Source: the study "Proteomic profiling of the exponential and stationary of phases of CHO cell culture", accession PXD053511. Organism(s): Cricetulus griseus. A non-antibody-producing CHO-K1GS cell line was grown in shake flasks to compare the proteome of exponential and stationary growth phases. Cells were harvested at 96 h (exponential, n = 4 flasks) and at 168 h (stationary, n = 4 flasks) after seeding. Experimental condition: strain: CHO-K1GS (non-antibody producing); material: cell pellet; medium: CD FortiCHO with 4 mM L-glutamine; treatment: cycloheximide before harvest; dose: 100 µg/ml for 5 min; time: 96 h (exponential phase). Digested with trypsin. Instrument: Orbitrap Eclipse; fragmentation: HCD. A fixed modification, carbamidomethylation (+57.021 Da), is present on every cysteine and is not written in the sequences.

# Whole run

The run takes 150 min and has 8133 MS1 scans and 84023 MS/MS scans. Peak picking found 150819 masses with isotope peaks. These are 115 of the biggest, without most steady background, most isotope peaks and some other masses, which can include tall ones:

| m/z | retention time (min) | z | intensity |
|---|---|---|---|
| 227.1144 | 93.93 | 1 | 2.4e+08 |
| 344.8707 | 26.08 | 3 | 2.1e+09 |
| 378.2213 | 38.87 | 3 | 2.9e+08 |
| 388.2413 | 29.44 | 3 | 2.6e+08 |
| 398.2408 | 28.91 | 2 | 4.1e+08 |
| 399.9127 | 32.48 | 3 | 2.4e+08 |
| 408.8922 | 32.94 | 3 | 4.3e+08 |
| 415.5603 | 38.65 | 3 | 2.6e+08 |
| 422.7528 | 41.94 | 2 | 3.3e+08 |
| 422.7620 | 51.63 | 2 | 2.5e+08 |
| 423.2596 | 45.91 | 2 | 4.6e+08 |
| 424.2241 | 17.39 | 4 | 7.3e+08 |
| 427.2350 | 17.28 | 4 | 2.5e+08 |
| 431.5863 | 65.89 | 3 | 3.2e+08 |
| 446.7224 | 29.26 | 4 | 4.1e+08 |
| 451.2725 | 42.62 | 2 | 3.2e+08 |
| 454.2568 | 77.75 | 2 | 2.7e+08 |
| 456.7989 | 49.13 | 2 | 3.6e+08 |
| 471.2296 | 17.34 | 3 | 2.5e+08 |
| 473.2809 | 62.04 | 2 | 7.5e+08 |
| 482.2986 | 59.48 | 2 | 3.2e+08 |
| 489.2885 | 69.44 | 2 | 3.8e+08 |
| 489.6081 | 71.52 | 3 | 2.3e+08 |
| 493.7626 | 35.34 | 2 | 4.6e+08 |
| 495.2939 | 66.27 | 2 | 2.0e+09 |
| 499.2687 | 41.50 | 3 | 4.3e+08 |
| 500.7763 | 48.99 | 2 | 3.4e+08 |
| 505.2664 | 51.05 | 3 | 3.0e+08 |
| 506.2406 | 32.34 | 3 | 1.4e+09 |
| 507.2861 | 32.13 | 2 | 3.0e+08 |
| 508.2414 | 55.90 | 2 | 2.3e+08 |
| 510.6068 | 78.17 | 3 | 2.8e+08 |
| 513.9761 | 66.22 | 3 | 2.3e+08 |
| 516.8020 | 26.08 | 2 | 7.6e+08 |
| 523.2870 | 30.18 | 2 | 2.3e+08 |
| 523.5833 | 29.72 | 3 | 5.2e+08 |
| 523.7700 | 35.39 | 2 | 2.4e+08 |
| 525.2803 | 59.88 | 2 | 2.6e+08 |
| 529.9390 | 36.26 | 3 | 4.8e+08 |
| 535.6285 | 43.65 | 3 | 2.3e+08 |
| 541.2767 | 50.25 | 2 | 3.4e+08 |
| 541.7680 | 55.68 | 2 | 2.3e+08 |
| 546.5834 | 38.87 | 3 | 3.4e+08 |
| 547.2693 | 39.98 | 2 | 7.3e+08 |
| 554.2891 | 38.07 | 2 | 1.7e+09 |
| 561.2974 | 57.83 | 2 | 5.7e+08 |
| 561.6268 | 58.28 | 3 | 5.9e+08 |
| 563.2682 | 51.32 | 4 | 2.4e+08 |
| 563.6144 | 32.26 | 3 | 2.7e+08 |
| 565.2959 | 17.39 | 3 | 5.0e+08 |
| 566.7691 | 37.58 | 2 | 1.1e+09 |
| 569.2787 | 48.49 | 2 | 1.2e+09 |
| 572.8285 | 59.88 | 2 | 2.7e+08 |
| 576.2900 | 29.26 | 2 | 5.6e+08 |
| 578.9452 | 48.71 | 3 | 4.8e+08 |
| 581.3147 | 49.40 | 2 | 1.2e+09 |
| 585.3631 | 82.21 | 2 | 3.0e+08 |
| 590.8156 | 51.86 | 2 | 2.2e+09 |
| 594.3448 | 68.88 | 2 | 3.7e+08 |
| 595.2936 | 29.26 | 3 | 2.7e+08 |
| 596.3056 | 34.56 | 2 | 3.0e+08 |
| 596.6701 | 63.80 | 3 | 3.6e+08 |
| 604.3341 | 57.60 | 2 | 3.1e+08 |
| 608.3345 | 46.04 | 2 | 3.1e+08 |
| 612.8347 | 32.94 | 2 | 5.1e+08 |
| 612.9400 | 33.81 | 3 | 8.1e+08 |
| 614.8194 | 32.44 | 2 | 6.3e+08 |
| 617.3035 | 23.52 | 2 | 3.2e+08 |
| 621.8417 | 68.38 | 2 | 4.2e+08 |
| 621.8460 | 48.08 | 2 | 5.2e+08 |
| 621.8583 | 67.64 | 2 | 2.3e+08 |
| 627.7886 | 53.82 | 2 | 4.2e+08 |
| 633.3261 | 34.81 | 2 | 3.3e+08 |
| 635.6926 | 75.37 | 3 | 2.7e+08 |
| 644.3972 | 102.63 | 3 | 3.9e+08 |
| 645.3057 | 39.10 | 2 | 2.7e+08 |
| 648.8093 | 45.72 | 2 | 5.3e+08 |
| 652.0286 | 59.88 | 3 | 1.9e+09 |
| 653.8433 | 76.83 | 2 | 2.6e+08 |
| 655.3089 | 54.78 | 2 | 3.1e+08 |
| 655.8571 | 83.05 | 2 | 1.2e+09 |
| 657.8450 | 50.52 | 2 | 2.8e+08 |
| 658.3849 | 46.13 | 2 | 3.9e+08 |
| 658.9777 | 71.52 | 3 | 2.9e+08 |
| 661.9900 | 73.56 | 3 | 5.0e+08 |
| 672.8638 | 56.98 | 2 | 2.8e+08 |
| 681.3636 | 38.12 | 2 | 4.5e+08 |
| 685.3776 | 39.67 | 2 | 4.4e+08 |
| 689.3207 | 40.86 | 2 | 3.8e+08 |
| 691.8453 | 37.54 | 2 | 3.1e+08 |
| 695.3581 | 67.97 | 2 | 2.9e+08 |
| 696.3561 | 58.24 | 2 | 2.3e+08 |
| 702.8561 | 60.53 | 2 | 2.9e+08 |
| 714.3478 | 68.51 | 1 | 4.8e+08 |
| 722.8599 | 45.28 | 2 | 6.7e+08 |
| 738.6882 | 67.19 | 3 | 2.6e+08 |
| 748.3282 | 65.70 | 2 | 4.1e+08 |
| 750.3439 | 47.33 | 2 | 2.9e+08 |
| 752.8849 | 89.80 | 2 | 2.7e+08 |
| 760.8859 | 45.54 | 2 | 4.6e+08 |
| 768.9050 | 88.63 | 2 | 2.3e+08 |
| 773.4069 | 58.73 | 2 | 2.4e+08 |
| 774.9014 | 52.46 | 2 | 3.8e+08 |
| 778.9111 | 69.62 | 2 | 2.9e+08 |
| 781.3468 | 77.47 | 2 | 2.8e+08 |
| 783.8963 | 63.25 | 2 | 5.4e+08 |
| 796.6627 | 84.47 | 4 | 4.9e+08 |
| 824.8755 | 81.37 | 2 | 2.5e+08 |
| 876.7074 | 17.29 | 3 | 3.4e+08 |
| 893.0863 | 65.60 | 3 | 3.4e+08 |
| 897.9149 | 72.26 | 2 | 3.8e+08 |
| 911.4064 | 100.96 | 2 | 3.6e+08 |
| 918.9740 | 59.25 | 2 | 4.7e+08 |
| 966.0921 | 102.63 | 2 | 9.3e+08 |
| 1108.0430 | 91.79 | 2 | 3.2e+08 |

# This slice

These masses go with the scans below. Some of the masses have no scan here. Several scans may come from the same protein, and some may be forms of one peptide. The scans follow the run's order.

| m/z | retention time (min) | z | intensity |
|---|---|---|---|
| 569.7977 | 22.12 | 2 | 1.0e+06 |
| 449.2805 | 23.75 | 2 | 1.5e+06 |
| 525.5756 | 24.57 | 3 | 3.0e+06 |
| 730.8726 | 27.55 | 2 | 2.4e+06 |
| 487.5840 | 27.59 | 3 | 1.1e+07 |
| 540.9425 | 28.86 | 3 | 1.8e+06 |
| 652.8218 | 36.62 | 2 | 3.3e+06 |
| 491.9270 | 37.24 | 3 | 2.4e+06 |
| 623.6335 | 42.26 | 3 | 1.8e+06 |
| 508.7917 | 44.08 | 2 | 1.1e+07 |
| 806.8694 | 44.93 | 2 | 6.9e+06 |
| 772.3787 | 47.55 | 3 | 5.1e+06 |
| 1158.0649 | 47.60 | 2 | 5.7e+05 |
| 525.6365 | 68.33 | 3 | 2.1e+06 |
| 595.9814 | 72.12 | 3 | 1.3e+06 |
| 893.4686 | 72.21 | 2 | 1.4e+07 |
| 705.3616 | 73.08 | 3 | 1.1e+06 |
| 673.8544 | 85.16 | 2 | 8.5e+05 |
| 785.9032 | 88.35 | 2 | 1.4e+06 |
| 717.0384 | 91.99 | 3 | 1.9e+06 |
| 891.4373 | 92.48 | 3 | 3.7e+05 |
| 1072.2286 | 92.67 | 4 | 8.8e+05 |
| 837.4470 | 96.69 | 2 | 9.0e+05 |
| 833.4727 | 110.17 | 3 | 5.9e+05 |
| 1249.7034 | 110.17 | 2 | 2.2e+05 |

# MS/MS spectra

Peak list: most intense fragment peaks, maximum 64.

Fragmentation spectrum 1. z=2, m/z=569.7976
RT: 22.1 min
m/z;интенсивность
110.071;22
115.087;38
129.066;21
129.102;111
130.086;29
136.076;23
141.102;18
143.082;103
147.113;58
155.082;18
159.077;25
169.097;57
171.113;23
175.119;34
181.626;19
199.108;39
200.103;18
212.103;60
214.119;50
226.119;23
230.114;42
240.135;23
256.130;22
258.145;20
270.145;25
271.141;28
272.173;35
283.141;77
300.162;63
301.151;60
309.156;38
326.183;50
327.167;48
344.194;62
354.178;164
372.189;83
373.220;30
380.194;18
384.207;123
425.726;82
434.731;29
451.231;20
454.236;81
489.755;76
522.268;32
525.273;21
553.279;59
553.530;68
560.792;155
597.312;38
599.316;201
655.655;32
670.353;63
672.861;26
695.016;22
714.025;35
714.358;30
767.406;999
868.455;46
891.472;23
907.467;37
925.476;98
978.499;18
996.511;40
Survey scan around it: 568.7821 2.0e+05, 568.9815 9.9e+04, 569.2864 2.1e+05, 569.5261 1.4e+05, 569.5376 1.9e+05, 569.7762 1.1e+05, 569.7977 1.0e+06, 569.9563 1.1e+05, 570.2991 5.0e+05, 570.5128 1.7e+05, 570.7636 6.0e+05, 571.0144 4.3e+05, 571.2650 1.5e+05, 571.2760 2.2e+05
Best match: AAAGTPAPETPR [99%]
Annotation:
175.12: y1
272.17: y2
373.22: y3
599.32: y5
670.35: y6
767.41: y7
384.21: y7²⁺
868.46: y8
434.73: y8²⁺
925.48: y9
996.51: y10
143.08: b2
214.12: b3
271.14: b4
372.19: b5
327.17: y6-NH3²⁺
425.73: y8-H2O²⁺
907.47: y9-H2O
454.24: y9-H2O²⁺
978.50: y10-H2O
489.76: y10-H2O²⁺
525.27: y11-H2O²⁺
354.18: b5-H2O
451.23: b6-H2O
522.27: b7-H2O
115.09: a2
344.19: a5
560.79: precursor-H2O²⁺
129.07: int(AG)
141.10: int(PA-CO)
159.08: int(GT)
169.10: int(PA)
171.11: int(TP-CO)
199.11: int(TP)
200.10: int(AAG)
212.10: int(AGT-H2O)
230.11: int(AGT)
256.13: int(GTP)
270.15: int(TPA)
301.15: int(AAGT)

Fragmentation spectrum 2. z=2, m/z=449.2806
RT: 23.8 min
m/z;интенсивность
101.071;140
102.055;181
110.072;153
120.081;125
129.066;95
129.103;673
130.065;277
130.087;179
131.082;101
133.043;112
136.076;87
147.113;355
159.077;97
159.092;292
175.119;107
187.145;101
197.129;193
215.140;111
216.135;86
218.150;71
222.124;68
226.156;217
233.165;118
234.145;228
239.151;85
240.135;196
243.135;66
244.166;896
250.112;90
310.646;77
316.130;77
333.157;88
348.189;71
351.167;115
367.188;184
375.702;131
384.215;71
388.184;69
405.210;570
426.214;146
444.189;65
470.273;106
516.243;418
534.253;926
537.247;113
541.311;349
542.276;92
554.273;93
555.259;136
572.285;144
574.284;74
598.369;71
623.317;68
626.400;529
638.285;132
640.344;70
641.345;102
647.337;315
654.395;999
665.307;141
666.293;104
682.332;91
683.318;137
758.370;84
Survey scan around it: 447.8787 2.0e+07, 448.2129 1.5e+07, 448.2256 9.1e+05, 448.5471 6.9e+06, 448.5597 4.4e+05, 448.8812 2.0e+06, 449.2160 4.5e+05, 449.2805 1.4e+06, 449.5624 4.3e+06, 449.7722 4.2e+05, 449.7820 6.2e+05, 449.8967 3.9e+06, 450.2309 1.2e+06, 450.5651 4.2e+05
Best match: RLAEALPK [50%]; something unlisted [50%]
Annotation:
147.11: y1
244.17: y2
470.27: b4
541.31: b5
654.40: b6
129.10: y1-H2O
130.09: y1-NH3
226.16: y2-H2O
626.40: a6
102.06: immonium E
Likely co-fragmented peptide: QKWEQIEGNSK (3+), giving y2 234.15, y3 348.19, y4 405.21, y5 534.25, b4 572.29, y6 647.34

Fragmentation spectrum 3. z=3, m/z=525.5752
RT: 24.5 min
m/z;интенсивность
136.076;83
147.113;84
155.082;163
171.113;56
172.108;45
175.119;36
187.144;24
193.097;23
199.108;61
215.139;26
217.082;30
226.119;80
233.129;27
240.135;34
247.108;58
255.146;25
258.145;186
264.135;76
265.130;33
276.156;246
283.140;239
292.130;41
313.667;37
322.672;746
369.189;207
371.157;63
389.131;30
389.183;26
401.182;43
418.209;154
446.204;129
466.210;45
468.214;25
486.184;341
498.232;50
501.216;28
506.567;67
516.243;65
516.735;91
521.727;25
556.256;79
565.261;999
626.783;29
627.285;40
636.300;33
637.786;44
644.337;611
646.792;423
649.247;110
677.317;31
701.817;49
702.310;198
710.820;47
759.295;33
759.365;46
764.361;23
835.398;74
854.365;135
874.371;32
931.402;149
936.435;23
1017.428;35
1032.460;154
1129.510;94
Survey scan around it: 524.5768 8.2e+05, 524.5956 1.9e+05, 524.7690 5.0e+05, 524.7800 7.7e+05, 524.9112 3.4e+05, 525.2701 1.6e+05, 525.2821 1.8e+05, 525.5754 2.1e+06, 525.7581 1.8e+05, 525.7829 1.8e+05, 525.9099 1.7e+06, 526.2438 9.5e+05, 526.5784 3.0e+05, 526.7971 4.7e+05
Best match: GPQYPTGDDPRDEK [99%]
Annotation:
147.11: y1
276.16: y2
644.34: y5
322.67: y5²⁺
759.37: y6
466.21: y8²⁺
1032.46: y9
516.74: y9²⁺
1129.51: y10
565.26: y10²⁺
646.79: y11²⁺
710.82: y12²⁺
506.57: y13³⁺
155.08: b2
283.14: b3
446.20: b4
258.15: y2-H2O
313.67: y5-H2O²⁺
556.26: y10-H2O²⁺
637.79: y11-H2O²⁺
701.82: y12-H2O²⁺
702.31: y12-NH3²⁺
265.13: b3-H2O
255.15: a3
418.21: a4
171.11: int(PT-CO)
199.11: int(PT)
226.12: int(PQ)
264.14: int(QY-CO)
292.13: int(QY)
369.19: int(DPR)
371.16: int(PTGD)
389.13: int(TGDD)
389.18: int(PQY)
486.18: int(PTGDD)
498.23: int(PRDE)
136.08: immonium Y

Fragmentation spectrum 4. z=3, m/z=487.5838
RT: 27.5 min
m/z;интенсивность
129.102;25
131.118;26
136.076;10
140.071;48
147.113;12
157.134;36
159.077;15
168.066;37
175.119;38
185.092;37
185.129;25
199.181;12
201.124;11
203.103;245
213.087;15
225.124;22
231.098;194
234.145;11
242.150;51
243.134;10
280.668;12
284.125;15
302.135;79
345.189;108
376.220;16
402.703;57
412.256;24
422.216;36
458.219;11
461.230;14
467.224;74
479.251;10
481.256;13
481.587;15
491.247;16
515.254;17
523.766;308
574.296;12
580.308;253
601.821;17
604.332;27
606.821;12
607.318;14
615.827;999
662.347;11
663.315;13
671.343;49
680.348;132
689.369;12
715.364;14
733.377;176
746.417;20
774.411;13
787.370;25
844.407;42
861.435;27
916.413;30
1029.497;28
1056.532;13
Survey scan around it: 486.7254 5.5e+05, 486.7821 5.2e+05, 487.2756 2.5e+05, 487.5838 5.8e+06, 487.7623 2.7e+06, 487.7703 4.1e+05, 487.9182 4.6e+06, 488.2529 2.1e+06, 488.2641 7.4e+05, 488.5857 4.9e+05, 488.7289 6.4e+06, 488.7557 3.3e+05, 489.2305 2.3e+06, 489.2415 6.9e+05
Best match: TEAILEDEQTRR [99%]
Annotation:
175.12: y1
280.67: y4²⁺
689.37: y5
345.19: y5²⁺
402.70: y6²⁺
467.22: y7²⁺
523.77: y8²⁺
580.31: y9²⁺
615.83: y10²⁺
680.35: y11²⁺
231.10: b2
302.14: b3
787.37: y6-NH3
916.41: y7-NH3
458.22: y7-H2O²⁺
1029.50: y8-NH3
515.25: y8-NH3²⁺
606.82: y10-H2O²⁺
607.32: y10-NH3²⁺
671.34: y11-H2O²⁺
213.09: b2-H2O
284.13: b3-H2O
203.10: a2
157.13: int(AI-CO)
185.13: int(AI)
225.12: int(LE-H2O)
243.13: int(LE)
Likely co-fragmented peptide: LQELDAASK (2+), giving y1 147.11, y2 234.15, b2 242.15, y4 376.22, y5 491.25, y6 604.33, y7 733.38, y8 861.44

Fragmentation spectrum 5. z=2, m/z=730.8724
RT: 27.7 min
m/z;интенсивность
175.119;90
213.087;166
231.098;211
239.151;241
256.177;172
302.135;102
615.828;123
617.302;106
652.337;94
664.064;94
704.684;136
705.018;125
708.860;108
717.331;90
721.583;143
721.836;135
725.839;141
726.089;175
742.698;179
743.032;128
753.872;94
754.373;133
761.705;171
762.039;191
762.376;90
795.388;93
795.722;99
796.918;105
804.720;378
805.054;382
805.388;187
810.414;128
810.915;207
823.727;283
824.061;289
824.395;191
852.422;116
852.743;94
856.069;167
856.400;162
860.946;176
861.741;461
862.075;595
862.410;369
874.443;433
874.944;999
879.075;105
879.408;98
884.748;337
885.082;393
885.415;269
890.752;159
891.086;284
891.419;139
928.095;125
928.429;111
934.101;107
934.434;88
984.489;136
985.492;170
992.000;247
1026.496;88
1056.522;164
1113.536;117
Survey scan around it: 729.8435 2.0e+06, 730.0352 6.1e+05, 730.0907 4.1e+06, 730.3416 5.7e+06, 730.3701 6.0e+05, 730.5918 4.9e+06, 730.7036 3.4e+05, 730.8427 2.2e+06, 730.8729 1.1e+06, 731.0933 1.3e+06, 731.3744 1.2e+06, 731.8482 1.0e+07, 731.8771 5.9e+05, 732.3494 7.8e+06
The same neutral mass as scan 4, at another charge and at about the same time. Recurring here: that scan's b2, b3, y1 and y10²⁺.
Best match: TEAILEDEQTRR [90%]
Annotation:
175.12: y1
615.83: y10²⁺
231.10: b2
302.14: b3
213.09: b2-H2O
754.37: b7-H2O

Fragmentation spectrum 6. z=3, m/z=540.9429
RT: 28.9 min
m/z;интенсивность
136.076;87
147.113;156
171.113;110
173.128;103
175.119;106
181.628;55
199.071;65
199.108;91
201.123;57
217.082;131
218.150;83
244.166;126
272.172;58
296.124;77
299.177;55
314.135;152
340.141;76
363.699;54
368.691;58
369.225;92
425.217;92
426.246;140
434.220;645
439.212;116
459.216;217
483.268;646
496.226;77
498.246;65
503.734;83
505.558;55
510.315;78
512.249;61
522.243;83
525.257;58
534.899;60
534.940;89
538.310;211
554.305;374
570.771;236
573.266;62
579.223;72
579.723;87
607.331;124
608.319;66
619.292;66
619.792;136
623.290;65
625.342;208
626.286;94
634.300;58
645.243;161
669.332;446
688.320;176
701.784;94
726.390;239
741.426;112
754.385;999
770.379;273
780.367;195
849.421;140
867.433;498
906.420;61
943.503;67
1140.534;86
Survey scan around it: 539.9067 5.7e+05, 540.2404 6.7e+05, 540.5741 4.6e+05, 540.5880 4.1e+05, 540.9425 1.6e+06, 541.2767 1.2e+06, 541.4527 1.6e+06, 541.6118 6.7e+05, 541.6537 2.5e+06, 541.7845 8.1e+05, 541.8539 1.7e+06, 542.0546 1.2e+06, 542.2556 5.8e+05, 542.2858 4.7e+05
Best match: GRGPGLSEPTDAGGPPR [99%]
Annotation:
175.12: y1
272.17: y2
369.23: y3
426.25: y4
483.27: y5
554.31: y6
669.33: y7
770.38: y8
867.43: y9
434.22: y9²⁺
538.31: b6
625.34: b7
754.39: b8
849.42: y9-H2O
425.22: y9-H2O²⁺
607.33: b7-H2O
608.32: b7-NH3
368.69: b8-H2O²⁺
525.26: b11-H2O²⁺
510.32: a6
726.39: a8
534.94: precursor-H2O³⁺
171.11: int(GL)
173.13: int(LS-CO)
199.07: int(SE-H2O)
199.11: int(PT)
201.12: int(LS)
217.08: int(SE)
296.12: int(SEP-H2O)
314.14: int(SEP)

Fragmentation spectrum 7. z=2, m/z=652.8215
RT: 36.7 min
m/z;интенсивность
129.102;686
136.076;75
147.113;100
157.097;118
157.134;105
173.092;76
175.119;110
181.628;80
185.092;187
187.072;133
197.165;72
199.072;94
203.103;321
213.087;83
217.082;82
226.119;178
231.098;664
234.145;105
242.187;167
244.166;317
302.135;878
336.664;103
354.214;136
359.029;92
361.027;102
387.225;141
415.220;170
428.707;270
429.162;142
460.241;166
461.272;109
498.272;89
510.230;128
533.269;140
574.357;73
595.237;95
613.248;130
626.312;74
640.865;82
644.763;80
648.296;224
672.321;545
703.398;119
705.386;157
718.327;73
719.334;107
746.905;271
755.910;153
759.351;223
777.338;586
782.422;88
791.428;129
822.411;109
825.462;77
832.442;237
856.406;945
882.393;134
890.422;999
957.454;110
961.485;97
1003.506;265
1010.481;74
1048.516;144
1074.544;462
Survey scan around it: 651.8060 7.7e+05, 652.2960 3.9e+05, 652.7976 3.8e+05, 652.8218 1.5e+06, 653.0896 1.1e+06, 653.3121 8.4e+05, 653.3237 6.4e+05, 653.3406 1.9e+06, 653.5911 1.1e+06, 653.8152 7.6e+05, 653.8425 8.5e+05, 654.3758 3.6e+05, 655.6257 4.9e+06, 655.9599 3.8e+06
Relative to scan 4, the neutral mass is about 156.10 Da lighter. The peaks in common include that scan's b2, b3 and y1. Moved by the same mass: scan 4's y5 to 533.27 (y4 here).
Best match: TEAILEDEQTR [99%]
Annotation:
175.12: y1
533.27: y4
648.30: y5
777.34: y6
890.42: y7
1003.51: y8
1074.54: y9
231.10: b2
302.14: b3
415.22: b4
213.09: b2-H2O
203.10: a2
387.23: a4
Likely co-fragmented peptide: EGASEEEINLSK (2+), giving y1 147.11, b2 187.07, y2 234.15, y4 461.27, y5 574.36, y6 703.40, y7 832.44, y8 961.49, y9 1048.52

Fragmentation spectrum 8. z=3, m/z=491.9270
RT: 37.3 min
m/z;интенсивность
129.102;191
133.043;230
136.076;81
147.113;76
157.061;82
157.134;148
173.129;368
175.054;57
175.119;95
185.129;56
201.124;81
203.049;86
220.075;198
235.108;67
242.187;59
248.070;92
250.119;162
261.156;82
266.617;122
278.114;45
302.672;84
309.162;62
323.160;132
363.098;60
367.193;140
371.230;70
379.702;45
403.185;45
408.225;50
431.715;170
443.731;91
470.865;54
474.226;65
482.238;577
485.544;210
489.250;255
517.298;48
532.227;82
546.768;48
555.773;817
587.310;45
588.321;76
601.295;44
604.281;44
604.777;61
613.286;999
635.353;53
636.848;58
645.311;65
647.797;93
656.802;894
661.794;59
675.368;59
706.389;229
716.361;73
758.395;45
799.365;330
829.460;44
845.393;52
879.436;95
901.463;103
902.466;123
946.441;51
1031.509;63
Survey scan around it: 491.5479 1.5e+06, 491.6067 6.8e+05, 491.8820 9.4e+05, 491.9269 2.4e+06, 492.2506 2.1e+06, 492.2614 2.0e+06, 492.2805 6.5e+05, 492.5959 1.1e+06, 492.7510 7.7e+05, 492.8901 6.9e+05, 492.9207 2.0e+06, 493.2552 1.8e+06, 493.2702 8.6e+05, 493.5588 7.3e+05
Best match: HAGHELLQVPMGGK [90%]
Annotation:
147.11: y1
261.16: y3
489.25: y5
588.32: y6
829.46: y8
403.19: b4
532.23: b5
266.62: b5²⁺
645.31: b6
323.16: b6²⁺
758.40: b7
379.70: b7²⁺
443.73: b8²⁺
129.10: y1-H2O

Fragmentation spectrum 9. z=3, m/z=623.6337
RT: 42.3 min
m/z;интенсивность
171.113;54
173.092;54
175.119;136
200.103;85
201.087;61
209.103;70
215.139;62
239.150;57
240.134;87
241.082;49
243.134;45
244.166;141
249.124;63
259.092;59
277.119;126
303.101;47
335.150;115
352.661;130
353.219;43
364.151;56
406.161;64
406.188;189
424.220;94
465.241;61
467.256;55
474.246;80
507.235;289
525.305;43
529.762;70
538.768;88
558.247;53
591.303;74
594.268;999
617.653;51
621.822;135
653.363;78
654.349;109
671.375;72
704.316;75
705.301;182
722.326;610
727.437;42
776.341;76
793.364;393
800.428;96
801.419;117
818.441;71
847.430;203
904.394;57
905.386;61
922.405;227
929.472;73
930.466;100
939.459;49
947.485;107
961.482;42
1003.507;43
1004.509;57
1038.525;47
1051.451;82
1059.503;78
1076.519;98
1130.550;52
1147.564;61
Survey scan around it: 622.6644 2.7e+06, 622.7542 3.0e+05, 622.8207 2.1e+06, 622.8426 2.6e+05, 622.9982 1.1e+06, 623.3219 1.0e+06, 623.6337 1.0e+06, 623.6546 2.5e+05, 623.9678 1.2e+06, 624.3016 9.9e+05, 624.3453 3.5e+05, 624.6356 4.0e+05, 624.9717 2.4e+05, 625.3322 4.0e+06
Best match: QKLTAEFEEAQSTACR [99%]
Annotation:
175.12: y1
335.15: y2
406.19: y3
507.24: y4
594.27: y5
722.33: y6
793.36: y7
922.41: y8
1051.45: y9
671.38: b6
818.44: b7
947.49: b8
474.25: b8²⁺
1076.52: b9
538.77: b9²⁺
1147.56: b10
704.32: y6-H2O
705.30: y6-NH3
352.66: y6-H2O²⁺
776.34: y7-NH3
904.39: y8-H2O
905.39: y8-NH3
239.15: b2-H2O
240.13: b2-NH3
353.22: b3-NH3
525.31: b5-NH3
653.36: b6-H2O
654.35: b6-NH3
800.43: b7-H2O
801.42: b7-NH3
929.47: b8-H2O
930.47: b8-NH3
465.24: b8-H2O²⁺
1059.50: b9-NH3
529.76: b9-H2O²⁺
173.09: int(TA)
200.10: int(AQ)
201.09: int(AE)
215.14: int(LT)
241.08: int(EE-H2O)
249.12: int(EF-CO)
259.09: int(EE)
277.12: int(EF)
406.16: int(EFE)

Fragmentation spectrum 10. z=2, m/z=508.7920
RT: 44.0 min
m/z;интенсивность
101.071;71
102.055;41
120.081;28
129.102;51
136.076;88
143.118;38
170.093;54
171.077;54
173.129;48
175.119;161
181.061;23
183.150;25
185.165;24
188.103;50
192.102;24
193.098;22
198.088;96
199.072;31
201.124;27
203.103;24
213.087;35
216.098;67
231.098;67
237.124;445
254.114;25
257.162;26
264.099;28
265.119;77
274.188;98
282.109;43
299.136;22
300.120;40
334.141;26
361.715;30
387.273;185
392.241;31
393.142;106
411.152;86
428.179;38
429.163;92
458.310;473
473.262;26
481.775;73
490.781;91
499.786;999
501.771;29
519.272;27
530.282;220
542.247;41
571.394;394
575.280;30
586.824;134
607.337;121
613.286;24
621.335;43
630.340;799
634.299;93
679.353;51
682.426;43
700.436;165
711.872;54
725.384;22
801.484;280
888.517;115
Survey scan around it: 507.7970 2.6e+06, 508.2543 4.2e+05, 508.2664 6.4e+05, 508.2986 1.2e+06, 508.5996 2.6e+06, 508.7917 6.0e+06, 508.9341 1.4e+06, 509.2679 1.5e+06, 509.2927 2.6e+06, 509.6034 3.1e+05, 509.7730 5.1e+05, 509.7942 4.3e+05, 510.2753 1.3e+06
Best match: QSTELALVR [99%]
Annotation:
175.12: y1
274.19: y2
387.27: y3
458.31: y4
571.39: y5
700.44: y6
801.48: y7
888.52: y8
216.10: b2
257.16: y2-NH3
682.43: y6-H2O
392.24: y7-H2O²⁺
198.09: b2-H2O
199.07: b2-NH3
299.14: b3-H2O
300.12: b3-NH3
428.18: b4-H2O
429.16: b4-NH3
542.25: b5-NH3
613.29: b6-NH3
725.38: b7-H2O
101.07: a1
188.10: a2
499.79: precursor-H2O²⁺
203.10: int(TE-CO)
213.09: int(TE-H2O)
231.10: int(TE)
102.06: immonium E

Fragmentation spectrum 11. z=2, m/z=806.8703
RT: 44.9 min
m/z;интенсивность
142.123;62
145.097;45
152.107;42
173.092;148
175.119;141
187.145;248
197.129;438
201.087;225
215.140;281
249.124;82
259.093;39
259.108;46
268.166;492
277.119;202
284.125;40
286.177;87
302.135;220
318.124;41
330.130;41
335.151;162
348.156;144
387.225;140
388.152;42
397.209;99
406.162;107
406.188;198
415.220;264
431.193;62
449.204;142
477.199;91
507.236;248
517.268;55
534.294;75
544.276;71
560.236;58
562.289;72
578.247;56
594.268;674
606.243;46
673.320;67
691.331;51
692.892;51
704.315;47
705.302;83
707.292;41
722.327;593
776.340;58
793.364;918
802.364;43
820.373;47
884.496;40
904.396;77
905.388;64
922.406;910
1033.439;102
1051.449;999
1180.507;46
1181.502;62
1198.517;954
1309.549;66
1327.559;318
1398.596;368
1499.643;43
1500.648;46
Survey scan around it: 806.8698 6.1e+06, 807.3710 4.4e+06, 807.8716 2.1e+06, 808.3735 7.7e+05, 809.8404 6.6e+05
Relative to scan 9, this peptide measures about 256.15 Da lighter. Shared peaks include scan 9's y2, y3, y4, y5, y6, y7, y8 and y9. Shifted by that mass: scan 9's b6 to 415.22 (b4 here), b7 to 562.29 (b5 here), b8 to 691.33 (b6 here), b9 to 820.37 (b7 here).
Best match: LTAEFEEAQSTACR [99%]
Annotation:
175.12: y1
335.15: y2
406.19: y3
507.24: y4
594.27: y5
722.33: y6
793.36: y7
922.41: y8
1051.45: y9
1198.52: y10
1327.56: y11
1398.60: y12
1499.64: y13
215.14: b2
286.18: b3
415.22: b4
562.29: b5
691.33: b6
820.37: b7
318.12: y2-NH3
704.32: y6-H2O
705.30: y6-NH3
776.34: y7-NH3
904.40: y8-H2O
905.39: y8-NH3
1033.44: y9-H2O
1180.51: y10-H2O
1181.50: y10-NH3
1309.55: y11-H2O
197.13: b2-H2O
268.17: b3-H2O
397.21: b4-H2O
544.28: b5-H2O
673.32: b6-H2O
802.36: b7-H2O
187.15: a2
387.23: a4
534.29: a5
145.10: int(TA-CO)
173.09: int(TA)
201.09: int(AE)
249.12: int(EF-CO)
259.09: int(EE)
259.11: int(EF-H2O)
277.12: int(EF)
284.13: int(TAE-H2O)
302.14: int(TAE)
330.13: int(EEA)
348.16: int(AEF)
388.15: int(EFE-H2O)
406.16: int(EFE)
449.20: int(TAEF)
477.20: int(AEFE)
1500.65: y13 isotope

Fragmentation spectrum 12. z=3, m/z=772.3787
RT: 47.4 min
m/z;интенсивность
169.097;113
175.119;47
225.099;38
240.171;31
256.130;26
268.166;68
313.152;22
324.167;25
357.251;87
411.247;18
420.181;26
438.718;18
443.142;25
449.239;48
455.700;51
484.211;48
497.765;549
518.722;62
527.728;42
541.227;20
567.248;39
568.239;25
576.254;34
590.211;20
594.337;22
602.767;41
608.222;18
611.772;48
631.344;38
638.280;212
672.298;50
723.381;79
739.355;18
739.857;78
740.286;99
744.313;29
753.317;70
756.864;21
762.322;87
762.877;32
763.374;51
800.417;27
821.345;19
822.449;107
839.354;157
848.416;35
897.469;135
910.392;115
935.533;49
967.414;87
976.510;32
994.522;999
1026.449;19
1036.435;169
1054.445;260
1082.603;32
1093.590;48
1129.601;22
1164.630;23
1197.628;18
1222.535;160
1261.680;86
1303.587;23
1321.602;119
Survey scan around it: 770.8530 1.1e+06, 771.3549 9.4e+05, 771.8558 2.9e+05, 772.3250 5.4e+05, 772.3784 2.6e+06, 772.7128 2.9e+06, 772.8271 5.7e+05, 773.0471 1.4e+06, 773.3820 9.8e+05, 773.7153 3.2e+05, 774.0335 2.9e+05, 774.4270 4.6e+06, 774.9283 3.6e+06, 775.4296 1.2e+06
Best match: SHVEDGDVAGSPAVPPAEQDPIK [99%]
Annotation:
357.25: y3
800.42: y7
897.47: y8
449.24: y8²⁺
994.52: y9
497.77: y9²⁺
1093.59: y10
1164.63: y11
1261.68: y12
631.34: y12²⁺
225.10: b2
324.17: b3
568.24: b5
740.29: b7
839.35: b8
420.18: b8²⁺
910.39: b9
455.70: b9²⁺
967.41: b10
484.21: b10²⁺
1054.45: b11
527.73: b11²⁺
576.25: b12²⁺
1222.54: b13
611.77: b13²⁺
1321.60: b14
976.51: y9-H2O
821.35: b8-H2O
1036.44: b11-H2O
518.72: b11-H2O²⁺
567.25: b12-H2O²⁺
602.77: b13-H2O²⁺
1303.59: b14-H2O
1026.45: a11
169.10: int(PA)
256.13: int(SPA)
268.17: int(PAV)
313.15: int(AGSP)
541.23: int(PAEQD)
638.28: int(PPAEQD)

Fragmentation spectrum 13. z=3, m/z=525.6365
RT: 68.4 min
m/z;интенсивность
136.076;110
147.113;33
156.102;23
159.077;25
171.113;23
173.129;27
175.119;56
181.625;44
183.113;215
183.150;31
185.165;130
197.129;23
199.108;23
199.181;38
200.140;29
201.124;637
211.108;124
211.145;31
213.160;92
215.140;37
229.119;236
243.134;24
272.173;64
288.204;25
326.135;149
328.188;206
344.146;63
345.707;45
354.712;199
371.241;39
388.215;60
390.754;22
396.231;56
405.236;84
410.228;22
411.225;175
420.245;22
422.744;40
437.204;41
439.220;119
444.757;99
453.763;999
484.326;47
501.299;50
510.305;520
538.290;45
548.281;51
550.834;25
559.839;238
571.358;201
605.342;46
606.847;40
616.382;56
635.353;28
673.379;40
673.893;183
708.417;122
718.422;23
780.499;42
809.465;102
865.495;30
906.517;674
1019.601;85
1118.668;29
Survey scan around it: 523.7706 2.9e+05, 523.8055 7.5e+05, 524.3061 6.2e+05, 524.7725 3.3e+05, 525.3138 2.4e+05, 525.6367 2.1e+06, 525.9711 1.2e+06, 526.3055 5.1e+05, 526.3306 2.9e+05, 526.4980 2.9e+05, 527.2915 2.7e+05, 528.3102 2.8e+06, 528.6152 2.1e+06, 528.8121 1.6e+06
Best match: EVDIVLPTHSIVPR [99%]
Annotation:
175.12: y1
272.17: y2
371.24: y3
484.33: y4
571.36: y5
708.42: y6
354.71: y6²⁺
809.47: y7
405.24: y7²⁺
906.52: y8
453.76: y8²⁺
1019.60: y9
510.31: y9²⁺
1118.67: y10
559.84: y10²⁺
616.38: y11²⁺
673.89: y12²⁺
229.12: b2
344.15: b3
345.71: y6-H2O²⁺
396.23: y7-H2O²⁺
444.76: y8-H2O²⁺
501.30: y9-H2O²⁺
550.83: y10-H2O²⁺
211.11: b2-H2O
326.14: b3-H2O
439.22: b4-H2O
538.29: b5-H2O
201.12: a2
171.11: int(PT-CO)
183.15: int(LP-CO)
185.17: int(IV-CO)
197.13: int(VP)
199.11: int(PT)
211.15: int(LP)
213.16: int(IV)
328.19: int(VDI)
635.35: int(PTHSIV)

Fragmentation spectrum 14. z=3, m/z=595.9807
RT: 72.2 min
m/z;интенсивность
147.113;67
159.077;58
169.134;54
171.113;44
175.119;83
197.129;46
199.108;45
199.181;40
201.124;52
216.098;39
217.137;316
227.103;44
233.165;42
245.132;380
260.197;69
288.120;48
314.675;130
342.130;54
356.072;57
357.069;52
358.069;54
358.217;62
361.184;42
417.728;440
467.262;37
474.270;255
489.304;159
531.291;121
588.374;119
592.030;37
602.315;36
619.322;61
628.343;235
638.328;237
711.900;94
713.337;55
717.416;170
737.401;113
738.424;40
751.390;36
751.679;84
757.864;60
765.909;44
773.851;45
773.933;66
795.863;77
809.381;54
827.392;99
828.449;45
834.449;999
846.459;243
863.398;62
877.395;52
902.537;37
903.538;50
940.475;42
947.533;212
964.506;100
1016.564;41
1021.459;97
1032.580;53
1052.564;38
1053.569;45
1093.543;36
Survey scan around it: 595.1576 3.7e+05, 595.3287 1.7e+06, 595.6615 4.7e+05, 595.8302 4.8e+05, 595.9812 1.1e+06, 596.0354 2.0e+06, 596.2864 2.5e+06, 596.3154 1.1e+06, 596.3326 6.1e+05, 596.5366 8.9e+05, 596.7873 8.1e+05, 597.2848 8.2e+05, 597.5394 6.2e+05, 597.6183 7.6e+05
Best match: AAGGPLESSGIEEVTQLK [99%]
Annotation:
147.11: y1
260.20: y2
489.30: y4
588.37: y5
717.42: y6
846.46: y7
1016.56: y9
467.26: b6
827.39: b10
940.48: b11
828.45: y7-H2O
809.38: b10-H2O

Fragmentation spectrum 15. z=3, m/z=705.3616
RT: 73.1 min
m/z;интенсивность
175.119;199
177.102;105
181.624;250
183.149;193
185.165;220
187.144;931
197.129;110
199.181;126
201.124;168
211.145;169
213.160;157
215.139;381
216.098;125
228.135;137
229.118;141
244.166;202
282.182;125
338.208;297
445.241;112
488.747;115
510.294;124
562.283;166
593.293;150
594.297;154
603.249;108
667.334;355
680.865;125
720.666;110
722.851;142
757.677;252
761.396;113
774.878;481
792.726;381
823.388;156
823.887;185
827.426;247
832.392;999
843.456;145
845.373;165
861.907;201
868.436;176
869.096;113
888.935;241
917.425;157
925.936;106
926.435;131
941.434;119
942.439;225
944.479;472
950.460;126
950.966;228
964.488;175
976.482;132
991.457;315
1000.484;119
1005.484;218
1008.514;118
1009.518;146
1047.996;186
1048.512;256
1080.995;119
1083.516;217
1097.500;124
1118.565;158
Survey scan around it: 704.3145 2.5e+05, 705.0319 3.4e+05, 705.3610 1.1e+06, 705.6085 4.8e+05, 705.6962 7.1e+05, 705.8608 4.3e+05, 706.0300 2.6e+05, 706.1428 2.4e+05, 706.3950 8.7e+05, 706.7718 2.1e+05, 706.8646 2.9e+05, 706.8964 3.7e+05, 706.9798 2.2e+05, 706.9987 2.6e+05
Best match: [Gln->pyro-Glu]-QLLLDSQSQLDEAKSEAQK [90%]
Annotation:
562.28: y5
1005.48: y9
1118.57: y10
667.33: y12²⁺
774.88: y14²⁺
832.39: y15²⁺
888.94: y16²⁺
338.21: b3
868.44: b8
722.85: y13-NH3²⁺
823.39: y15-H2O²⁺
823.89: y15-NH3²⁺
197.13: a2

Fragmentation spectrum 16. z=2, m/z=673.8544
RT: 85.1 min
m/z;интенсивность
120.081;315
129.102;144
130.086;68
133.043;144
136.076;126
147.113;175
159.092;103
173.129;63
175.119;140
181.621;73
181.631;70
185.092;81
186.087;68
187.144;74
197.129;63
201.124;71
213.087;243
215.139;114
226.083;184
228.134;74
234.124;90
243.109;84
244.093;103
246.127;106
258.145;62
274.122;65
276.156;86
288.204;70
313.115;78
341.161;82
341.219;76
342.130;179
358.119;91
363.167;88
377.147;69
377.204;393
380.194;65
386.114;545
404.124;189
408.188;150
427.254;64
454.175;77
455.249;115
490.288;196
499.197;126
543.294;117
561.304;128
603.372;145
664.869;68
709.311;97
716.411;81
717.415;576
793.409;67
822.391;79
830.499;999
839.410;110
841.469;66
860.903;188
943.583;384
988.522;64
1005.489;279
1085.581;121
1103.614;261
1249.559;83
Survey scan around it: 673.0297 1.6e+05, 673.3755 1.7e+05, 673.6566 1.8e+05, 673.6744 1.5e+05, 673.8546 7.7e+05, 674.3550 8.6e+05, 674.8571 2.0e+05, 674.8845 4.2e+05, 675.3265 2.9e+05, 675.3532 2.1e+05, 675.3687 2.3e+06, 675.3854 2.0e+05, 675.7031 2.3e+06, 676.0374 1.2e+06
Best match: ENCILNLLTEK [99%]
Annotation:
147.11: y1
276.16: y2
377.20: y3
490.29: y4
603.37: y5
717.42: y6
830.50: y7
943.58: y8
1103.61: y9
244.09: b2
404.12: b3
129.10: y1-H2O
130.09: y1-NH3
258.15: y2-H2O
226.08: b2-H2O
386.11: b3-H2O
499.20: b4-H2O
839.41: b7-H2O
187.14: int(LT-CO)
197.13: int(LT-H2O)
215.14: int(LT)
228.13: int(LN)
246.13: int(CI-CO)
274.12: int(CI)
341.22: int(ILN)
133.04: immonium C(cam)

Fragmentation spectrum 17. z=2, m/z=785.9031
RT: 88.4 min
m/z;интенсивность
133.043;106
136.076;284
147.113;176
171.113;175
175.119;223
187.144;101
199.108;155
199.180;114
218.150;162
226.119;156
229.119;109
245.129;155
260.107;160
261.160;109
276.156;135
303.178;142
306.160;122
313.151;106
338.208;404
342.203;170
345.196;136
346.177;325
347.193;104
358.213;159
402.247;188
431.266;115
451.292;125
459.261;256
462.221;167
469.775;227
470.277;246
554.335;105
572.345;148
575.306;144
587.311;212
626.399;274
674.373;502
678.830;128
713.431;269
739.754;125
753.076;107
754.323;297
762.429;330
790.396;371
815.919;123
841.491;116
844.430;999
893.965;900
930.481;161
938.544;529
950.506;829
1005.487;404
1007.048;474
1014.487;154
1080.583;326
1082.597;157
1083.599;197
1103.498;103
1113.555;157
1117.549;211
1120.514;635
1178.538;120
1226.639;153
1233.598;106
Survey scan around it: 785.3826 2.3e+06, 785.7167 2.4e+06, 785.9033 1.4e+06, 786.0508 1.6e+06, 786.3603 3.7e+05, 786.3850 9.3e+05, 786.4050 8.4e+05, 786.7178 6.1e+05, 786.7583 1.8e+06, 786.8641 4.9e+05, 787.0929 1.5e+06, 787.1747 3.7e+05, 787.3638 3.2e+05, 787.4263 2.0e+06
Against scan 15, the neutral mass is about 543.27 Da lighter. Shared peaks include that scan's b3. Shifted by that mass: scan 15's y9 to 462.22 (y4 here), y10 to 575.31 (y5 here).
Best match: [Gln->pyro-Glu]-QLLLDSQSQLDEAK [99%]
Annotation:
147.11: y1
218.15: y2
347.19: y3
462.22: y4
575.31: y5
790.40: y7
1005.49: y9
1120.51: y10
1233.60: y11
338.21: b3
451.29: b4
Likely co-fragmented peptide: MAGIFDVNTCYGSPQSPQLIR (3+), giving y1 175.12, b3 260.11, y5 626.40, y6 713.43, y7 841.49, y8 938.54, y10 1082.60

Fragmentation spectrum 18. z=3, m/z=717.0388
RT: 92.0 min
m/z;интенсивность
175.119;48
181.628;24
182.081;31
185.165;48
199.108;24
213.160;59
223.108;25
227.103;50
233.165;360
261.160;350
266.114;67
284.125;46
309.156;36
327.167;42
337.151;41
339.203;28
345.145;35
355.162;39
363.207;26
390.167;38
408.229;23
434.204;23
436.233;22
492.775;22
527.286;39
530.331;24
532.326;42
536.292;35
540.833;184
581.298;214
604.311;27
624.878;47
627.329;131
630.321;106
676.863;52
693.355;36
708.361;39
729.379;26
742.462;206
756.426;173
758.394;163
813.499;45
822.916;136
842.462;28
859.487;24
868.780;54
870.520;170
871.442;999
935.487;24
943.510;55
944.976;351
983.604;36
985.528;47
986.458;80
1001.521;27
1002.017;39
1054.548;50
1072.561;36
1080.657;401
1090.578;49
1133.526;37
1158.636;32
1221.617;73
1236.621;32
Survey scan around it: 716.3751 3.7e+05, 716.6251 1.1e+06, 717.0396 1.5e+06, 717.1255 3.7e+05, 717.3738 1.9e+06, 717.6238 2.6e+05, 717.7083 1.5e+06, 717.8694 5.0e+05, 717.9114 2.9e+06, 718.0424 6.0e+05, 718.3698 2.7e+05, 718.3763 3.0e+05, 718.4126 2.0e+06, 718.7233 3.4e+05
Best match: FLFPEYVPERDPEELLR [99%]
Annotation:
175.12: y1
530.33: y4
756.43: y6
436.23: y7²⁺
627.33: y10²⁺
676.86: y11²⁺
758.39: y12²⁺
822.92: y13²⁺
581.30: y14³⁺
944.98: y15²⁺
630.32: y15³⁺
1001.52: y16²⁺
261.16: b2
408.23: b3
1236.62: y10-NH3
233.17: a2
199.11: int(PE-CO)
227.10: int(PE)
390.17: int(PEY)
1002.02: y16²⁺ isotope
Likely co-fragmented peptide: EGPAPLGAPLPIFR (2+), giving b3 284.13, b4 355.16, y4 532.33, b8 693.36, y6 742.46, y7 813.50, y8 870.52, y9 983.60, y10 1080.66

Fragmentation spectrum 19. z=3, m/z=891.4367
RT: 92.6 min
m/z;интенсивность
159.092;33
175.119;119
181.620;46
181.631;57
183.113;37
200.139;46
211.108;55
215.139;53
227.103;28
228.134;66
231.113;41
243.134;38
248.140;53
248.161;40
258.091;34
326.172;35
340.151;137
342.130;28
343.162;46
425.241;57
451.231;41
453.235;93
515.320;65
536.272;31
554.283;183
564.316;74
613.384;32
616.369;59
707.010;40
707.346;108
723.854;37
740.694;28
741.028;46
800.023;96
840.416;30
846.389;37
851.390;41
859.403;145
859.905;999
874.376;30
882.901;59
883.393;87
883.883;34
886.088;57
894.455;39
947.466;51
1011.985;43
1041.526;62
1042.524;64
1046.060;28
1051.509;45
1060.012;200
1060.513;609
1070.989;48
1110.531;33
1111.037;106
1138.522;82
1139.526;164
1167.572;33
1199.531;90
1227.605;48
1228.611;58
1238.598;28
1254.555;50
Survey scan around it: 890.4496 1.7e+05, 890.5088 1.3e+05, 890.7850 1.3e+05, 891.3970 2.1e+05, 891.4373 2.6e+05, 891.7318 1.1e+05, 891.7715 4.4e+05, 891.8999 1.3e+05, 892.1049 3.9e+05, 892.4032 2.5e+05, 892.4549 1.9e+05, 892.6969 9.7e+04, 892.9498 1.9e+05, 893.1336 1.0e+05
Best match: [Gln->pyro-Glu]-QVELTPEDVKDAHWFYDTPGITK [90%]
Annotation:
248.16: y2
515.32: y5
616.37: y6
894.46: y8
1041.53: y9
1227.61: y10
1060.01: y18²⁺
1110.53: y19²⁺
211.11: b2
340.15: b3
453.24: b4
554.28: b5
536.27: b5-H2O
1070.99: b18-NH3²⁺
183.11: a2
425.24: a4
342.13: int(PED)
159.09: immonium W
1042.52: y9 isotope
1228.61: y10 isotope

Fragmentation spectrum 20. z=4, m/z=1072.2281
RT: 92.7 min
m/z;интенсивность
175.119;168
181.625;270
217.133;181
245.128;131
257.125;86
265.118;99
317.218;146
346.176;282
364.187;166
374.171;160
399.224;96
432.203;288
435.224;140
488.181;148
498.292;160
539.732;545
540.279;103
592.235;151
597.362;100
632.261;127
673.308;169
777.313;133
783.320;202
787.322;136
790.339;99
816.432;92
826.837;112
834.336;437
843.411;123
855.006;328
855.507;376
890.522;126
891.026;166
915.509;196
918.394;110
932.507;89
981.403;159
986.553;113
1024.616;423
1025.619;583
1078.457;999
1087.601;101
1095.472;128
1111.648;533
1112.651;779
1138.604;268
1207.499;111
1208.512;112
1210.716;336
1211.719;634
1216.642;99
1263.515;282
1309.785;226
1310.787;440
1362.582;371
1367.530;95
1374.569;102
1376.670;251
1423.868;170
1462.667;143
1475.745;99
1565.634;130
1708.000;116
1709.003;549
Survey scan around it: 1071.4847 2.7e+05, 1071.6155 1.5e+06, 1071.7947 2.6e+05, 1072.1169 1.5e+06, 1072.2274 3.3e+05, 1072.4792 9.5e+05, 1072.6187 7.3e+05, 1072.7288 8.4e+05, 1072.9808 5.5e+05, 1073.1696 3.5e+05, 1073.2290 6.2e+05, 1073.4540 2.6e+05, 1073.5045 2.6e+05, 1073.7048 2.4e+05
Best match: TFSHSTEQTEDVPFEFDADSLAFDMGNEPVVAVHQCTK [60%]; something unlisted [40%]
Annotation:
673.31: y5
843.41: y7
1138.60: y10
1462.67: y26²⁺
790.34: b7
918.39: b8
1263.52: b11
632.26: b11²⁺
1362.58: b12
Likely co-fragmented peptide: YTVAPTSLVVSPGQQALLGLK (2+), giving b2 265.12, y3 317.22, b3 364.19, b4 435.22, b9 932.51, y10 1024.62, y11 1111.65, y12 1210.72, y13 1309.79, y17 1708.00

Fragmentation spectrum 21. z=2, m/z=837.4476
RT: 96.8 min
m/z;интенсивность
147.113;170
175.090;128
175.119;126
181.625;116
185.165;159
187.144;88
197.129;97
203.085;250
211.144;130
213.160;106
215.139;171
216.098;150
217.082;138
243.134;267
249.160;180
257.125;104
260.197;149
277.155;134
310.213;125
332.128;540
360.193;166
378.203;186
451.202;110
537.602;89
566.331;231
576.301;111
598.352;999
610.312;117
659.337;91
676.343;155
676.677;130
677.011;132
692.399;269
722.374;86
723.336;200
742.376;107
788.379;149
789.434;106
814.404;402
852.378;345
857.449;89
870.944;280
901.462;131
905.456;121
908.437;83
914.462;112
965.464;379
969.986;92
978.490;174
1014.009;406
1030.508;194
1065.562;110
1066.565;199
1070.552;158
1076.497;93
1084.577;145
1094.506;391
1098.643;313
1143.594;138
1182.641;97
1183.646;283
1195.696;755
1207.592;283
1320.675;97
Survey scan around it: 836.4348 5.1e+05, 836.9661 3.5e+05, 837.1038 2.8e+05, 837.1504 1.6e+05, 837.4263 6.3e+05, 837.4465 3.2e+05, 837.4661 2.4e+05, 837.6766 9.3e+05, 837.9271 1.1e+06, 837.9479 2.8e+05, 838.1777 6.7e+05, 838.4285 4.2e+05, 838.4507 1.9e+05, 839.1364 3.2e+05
Best match: MAEFPPLVAEDITLK [99%]
Annotation:
147.11: y1
260.20: y2
789.43: y7
1098.64: y10
1195.70: y11
598.35: y11²⁺
203.09: b2
332.13: b3
175.09: a2
310.21: int(PLV)
Likely co-fragmented peptide: IVKPNGEKPDEFESGISQALLELEM[Oxidation]NSDLK (4+), giving b2 213.16, y5 576.30, y6 723.34, y7 852.38, y8 965.46, y9 1094.51, y10 1207.59, y11 1320.68

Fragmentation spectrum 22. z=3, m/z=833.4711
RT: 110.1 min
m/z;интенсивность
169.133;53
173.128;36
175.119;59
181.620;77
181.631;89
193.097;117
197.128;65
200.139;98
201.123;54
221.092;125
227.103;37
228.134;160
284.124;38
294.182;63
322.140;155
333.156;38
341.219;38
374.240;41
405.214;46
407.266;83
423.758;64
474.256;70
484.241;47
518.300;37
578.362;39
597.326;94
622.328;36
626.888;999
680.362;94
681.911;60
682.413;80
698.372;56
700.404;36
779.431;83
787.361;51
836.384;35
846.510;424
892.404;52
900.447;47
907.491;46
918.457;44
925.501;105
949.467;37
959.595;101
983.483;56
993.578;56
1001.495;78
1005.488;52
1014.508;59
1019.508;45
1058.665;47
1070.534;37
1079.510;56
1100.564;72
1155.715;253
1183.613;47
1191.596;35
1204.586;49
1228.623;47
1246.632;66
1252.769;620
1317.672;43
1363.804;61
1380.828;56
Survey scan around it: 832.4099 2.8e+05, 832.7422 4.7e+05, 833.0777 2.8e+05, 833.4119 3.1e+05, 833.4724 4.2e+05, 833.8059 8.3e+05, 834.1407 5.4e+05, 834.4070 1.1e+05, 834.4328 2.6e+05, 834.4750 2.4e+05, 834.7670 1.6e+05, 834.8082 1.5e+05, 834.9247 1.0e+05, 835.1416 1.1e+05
Best match: GYTPEGTVLTVQPPVLPYIVNIK [99%]
Annotation:
374.24: y3
846.51: y7
423.76: y7²⁺
959.60: y8
1058.67: y9
1155.72: y10
578.36: y10²⁺
1252.77: y11
626.89: y11²⁺
1380.83: y12
221.09: b2
322.14: b3
918.46: b9
1019.51: b10
1246.63: b12
1363.80: y12-NH3
787.36: b8-H2O
900.45: b9-H2O
1001.50: b10-H2O
1100.56: b11-H2O
1228.62: b12-H2O
193.10: a2
169.13: int(PV-CO)
173.13: int(TV-CO)
197.13: int(PV)
200.14: int(VQ-CO)
201.12: int(TV)
227.10: int(PE)
228.13: int(VQ)
284.12: int(PEG)
294.18: int(PPV)
407.27: int(PPVL)
484.24: int(PEGTV)
597.33: int(PEGTVL)
700.40: int(PYIVNI)

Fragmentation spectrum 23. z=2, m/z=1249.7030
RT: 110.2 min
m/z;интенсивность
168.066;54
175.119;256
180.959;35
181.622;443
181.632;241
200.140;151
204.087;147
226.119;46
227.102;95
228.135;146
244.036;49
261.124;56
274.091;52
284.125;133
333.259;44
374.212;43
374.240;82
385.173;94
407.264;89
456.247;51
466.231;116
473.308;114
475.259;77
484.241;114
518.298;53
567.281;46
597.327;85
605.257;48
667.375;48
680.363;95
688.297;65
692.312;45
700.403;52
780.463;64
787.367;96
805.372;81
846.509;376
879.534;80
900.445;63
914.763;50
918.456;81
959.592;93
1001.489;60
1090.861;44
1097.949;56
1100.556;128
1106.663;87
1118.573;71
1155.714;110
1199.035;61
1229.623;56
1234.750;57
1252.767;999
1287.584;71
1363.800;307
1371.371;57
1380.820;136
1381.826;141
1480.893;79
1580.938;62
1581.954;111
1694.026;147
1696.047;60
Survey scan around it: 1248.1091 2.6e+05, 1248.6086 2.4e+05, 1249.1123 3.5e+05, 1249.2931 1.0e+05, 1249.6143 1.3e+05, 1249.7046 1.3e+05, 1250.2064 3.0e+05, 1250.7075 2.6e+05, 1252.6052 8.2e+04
The same neutral mass as scan 22, in a different charge state and at about the same time. Shared peaks include scan 22's b9, y3, y7, y8, y10, y11 and y12.
Best match: GYTPEGTVLTVQPPVLPYIVNIK [90%]
Annotation:
374.24: y3
473.31: y4
846.51: y7
959.59: y8
1155.71: y10
1252.77: y11
1380.82: y12
1580.94: y14
1694.03: y15
605.26: b6
805.37: b8
918.46: b9
1118.57: b11
1363.80: y12-NH3
688.30: b7-H2O
787.37: b8-H2O
900.45: b9-H2O
1001.49: b10-H2O
1100.56: b11-H2O
200.14: int(VQ-CO)
226.12: int(QP)
227.10: int(PE)
228.14: int(VQ)
261.12: int(PY)
284.13: int(PEG)
385.17: int(TPEG)
407.26: int(PPVL)
484.24: int(PEGTV)
597.33: int(PEGTVL)
700.40: int(PYIVNI)
1381.83: y12 isotope
1581.95: y14 isotope

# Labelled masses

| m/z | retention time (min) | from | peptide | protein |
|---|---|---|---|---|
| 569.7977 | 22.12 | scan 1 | AAAGTPAPETPR | Scarf2 |
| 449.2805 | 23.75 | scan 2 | RLAEALPK (only a guess) | - |
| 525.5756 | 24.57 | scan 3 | GPQYPTGDDPRDEK | Nitric oxide associated 1 (A0A8C2MNI6) |
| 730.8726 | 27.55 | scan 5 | TEAILEDEQTRR | Rrbp1 |
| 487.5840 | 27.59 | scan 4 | TEAILEDEQTRR | Rrbp1 |
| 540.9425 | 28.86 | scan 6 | GRGPGLSEPTDAGGPPR | Scarf2 |
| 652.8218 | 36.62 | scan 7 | TEAILEDEQTR | Rrbp1 |
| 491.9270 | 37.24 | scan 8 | HAGHELLQVPMGGK | Nitric oxide associated 1 (A0A8C2MNI6) |
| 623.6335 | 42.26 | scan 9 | QKLTAEFEEAQSTACR | Rrbp1 |
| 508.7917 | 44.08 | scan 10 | QSTELALVR | Rrbp1 |
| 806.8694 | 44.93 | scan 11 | LTAEFEEAQSTACR | Rrbp1 |
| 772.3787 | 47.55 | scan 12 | SHVEDGDVAGSPAVPPAEQDPIK | Rrbp1 |
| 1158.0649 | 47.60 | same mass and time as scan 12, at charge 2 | SHVEDGDVAGSPAVPPAEQDPIK | Rrbp1 |
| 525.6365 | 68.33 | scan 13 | EVDIVLPTHSIVPR | Nitric oxide associated 1 (A0A8C2MNI6) |
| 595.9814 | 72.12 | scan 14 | AAGGPLESSGIEEVTQLK | Rrbp1 |
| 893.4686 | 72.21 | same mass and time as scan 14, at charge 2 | AAGGPLESSGIEEVTQLK | Rrbp1 |
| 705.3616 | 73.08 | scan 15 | [Gln->pyro-Glu]-QLLLDSQSQLDEAKSEAQK | Rrbp1 |
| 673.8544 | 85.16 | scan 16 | ENCILNLLTEK | Nitric oxide associated 1 (A0A8C2MNI6) |
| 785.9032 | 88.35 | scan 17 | [Gln->pyro-Glu]-QLLLDSQSQLDEAK | Rrbp1 |
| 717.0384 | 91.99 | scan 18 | FLFPEYVPERDPEELLR | Nitric oxide associated 1 (A0A8C2MNI6) |
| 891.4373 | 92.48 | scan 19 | [Gln->pyro-Glu]-QVELTPEDVKDAHWFYDTPGITK | Nitric oxide associated 1 (A0A8C2MNI6) |
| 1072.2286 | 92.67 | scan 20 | TFSHSTEQTEDVPFEFDADSLAFDMGNEPVVAVHQCTK (uncertain) | Nitric oxide associated 1 (A0A8C2MNI6), if the peptide is right |
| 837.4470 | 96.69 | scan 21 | MAEFPPLVAEDITLK | Nitric oxide associated 1 (A0A8C2MNI6) |
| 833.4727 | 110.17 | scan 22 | GYTPEGTVLTVQPPVLPYIVNIK | Nitric oxide associated 1 (A0A8C2MNI6) |
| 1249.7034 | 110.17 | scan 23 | GYTPEGTVLTVQPPVLPYIVNIK | Nitric oxide associated 1 (A0A8C2MNI6) |

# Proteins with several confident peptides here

- Scans 1 and 6: 2 peptides of Scavenger receptor class F, member 2 (Scarf2, A0A8C2MXV0). These scans cover residues 721-737 and 800-811 of its 841 residues.
- Scans 3, 8, 13, 16, 18, 19, 21, 22 and 23: 8 peptides of Nitric oxide associated 1 (A0A8C2MNI6). These scans cover residues 71-87, 283-296, 479-526, 580-593, 596-610 and 643-665 of its 693 residues. Scan 20 may belong here too.
- Scans 4, 5, 7, 9, 10, 11, 12, 14, 15 and 17: 9 peptides of Ribosome-binding protein 1 (Rrbp1, A0A9J7G634). These scans cover residues 1347-1374, 1382-1404, 1412-1439 and 1449-1466 of its 1526 residues.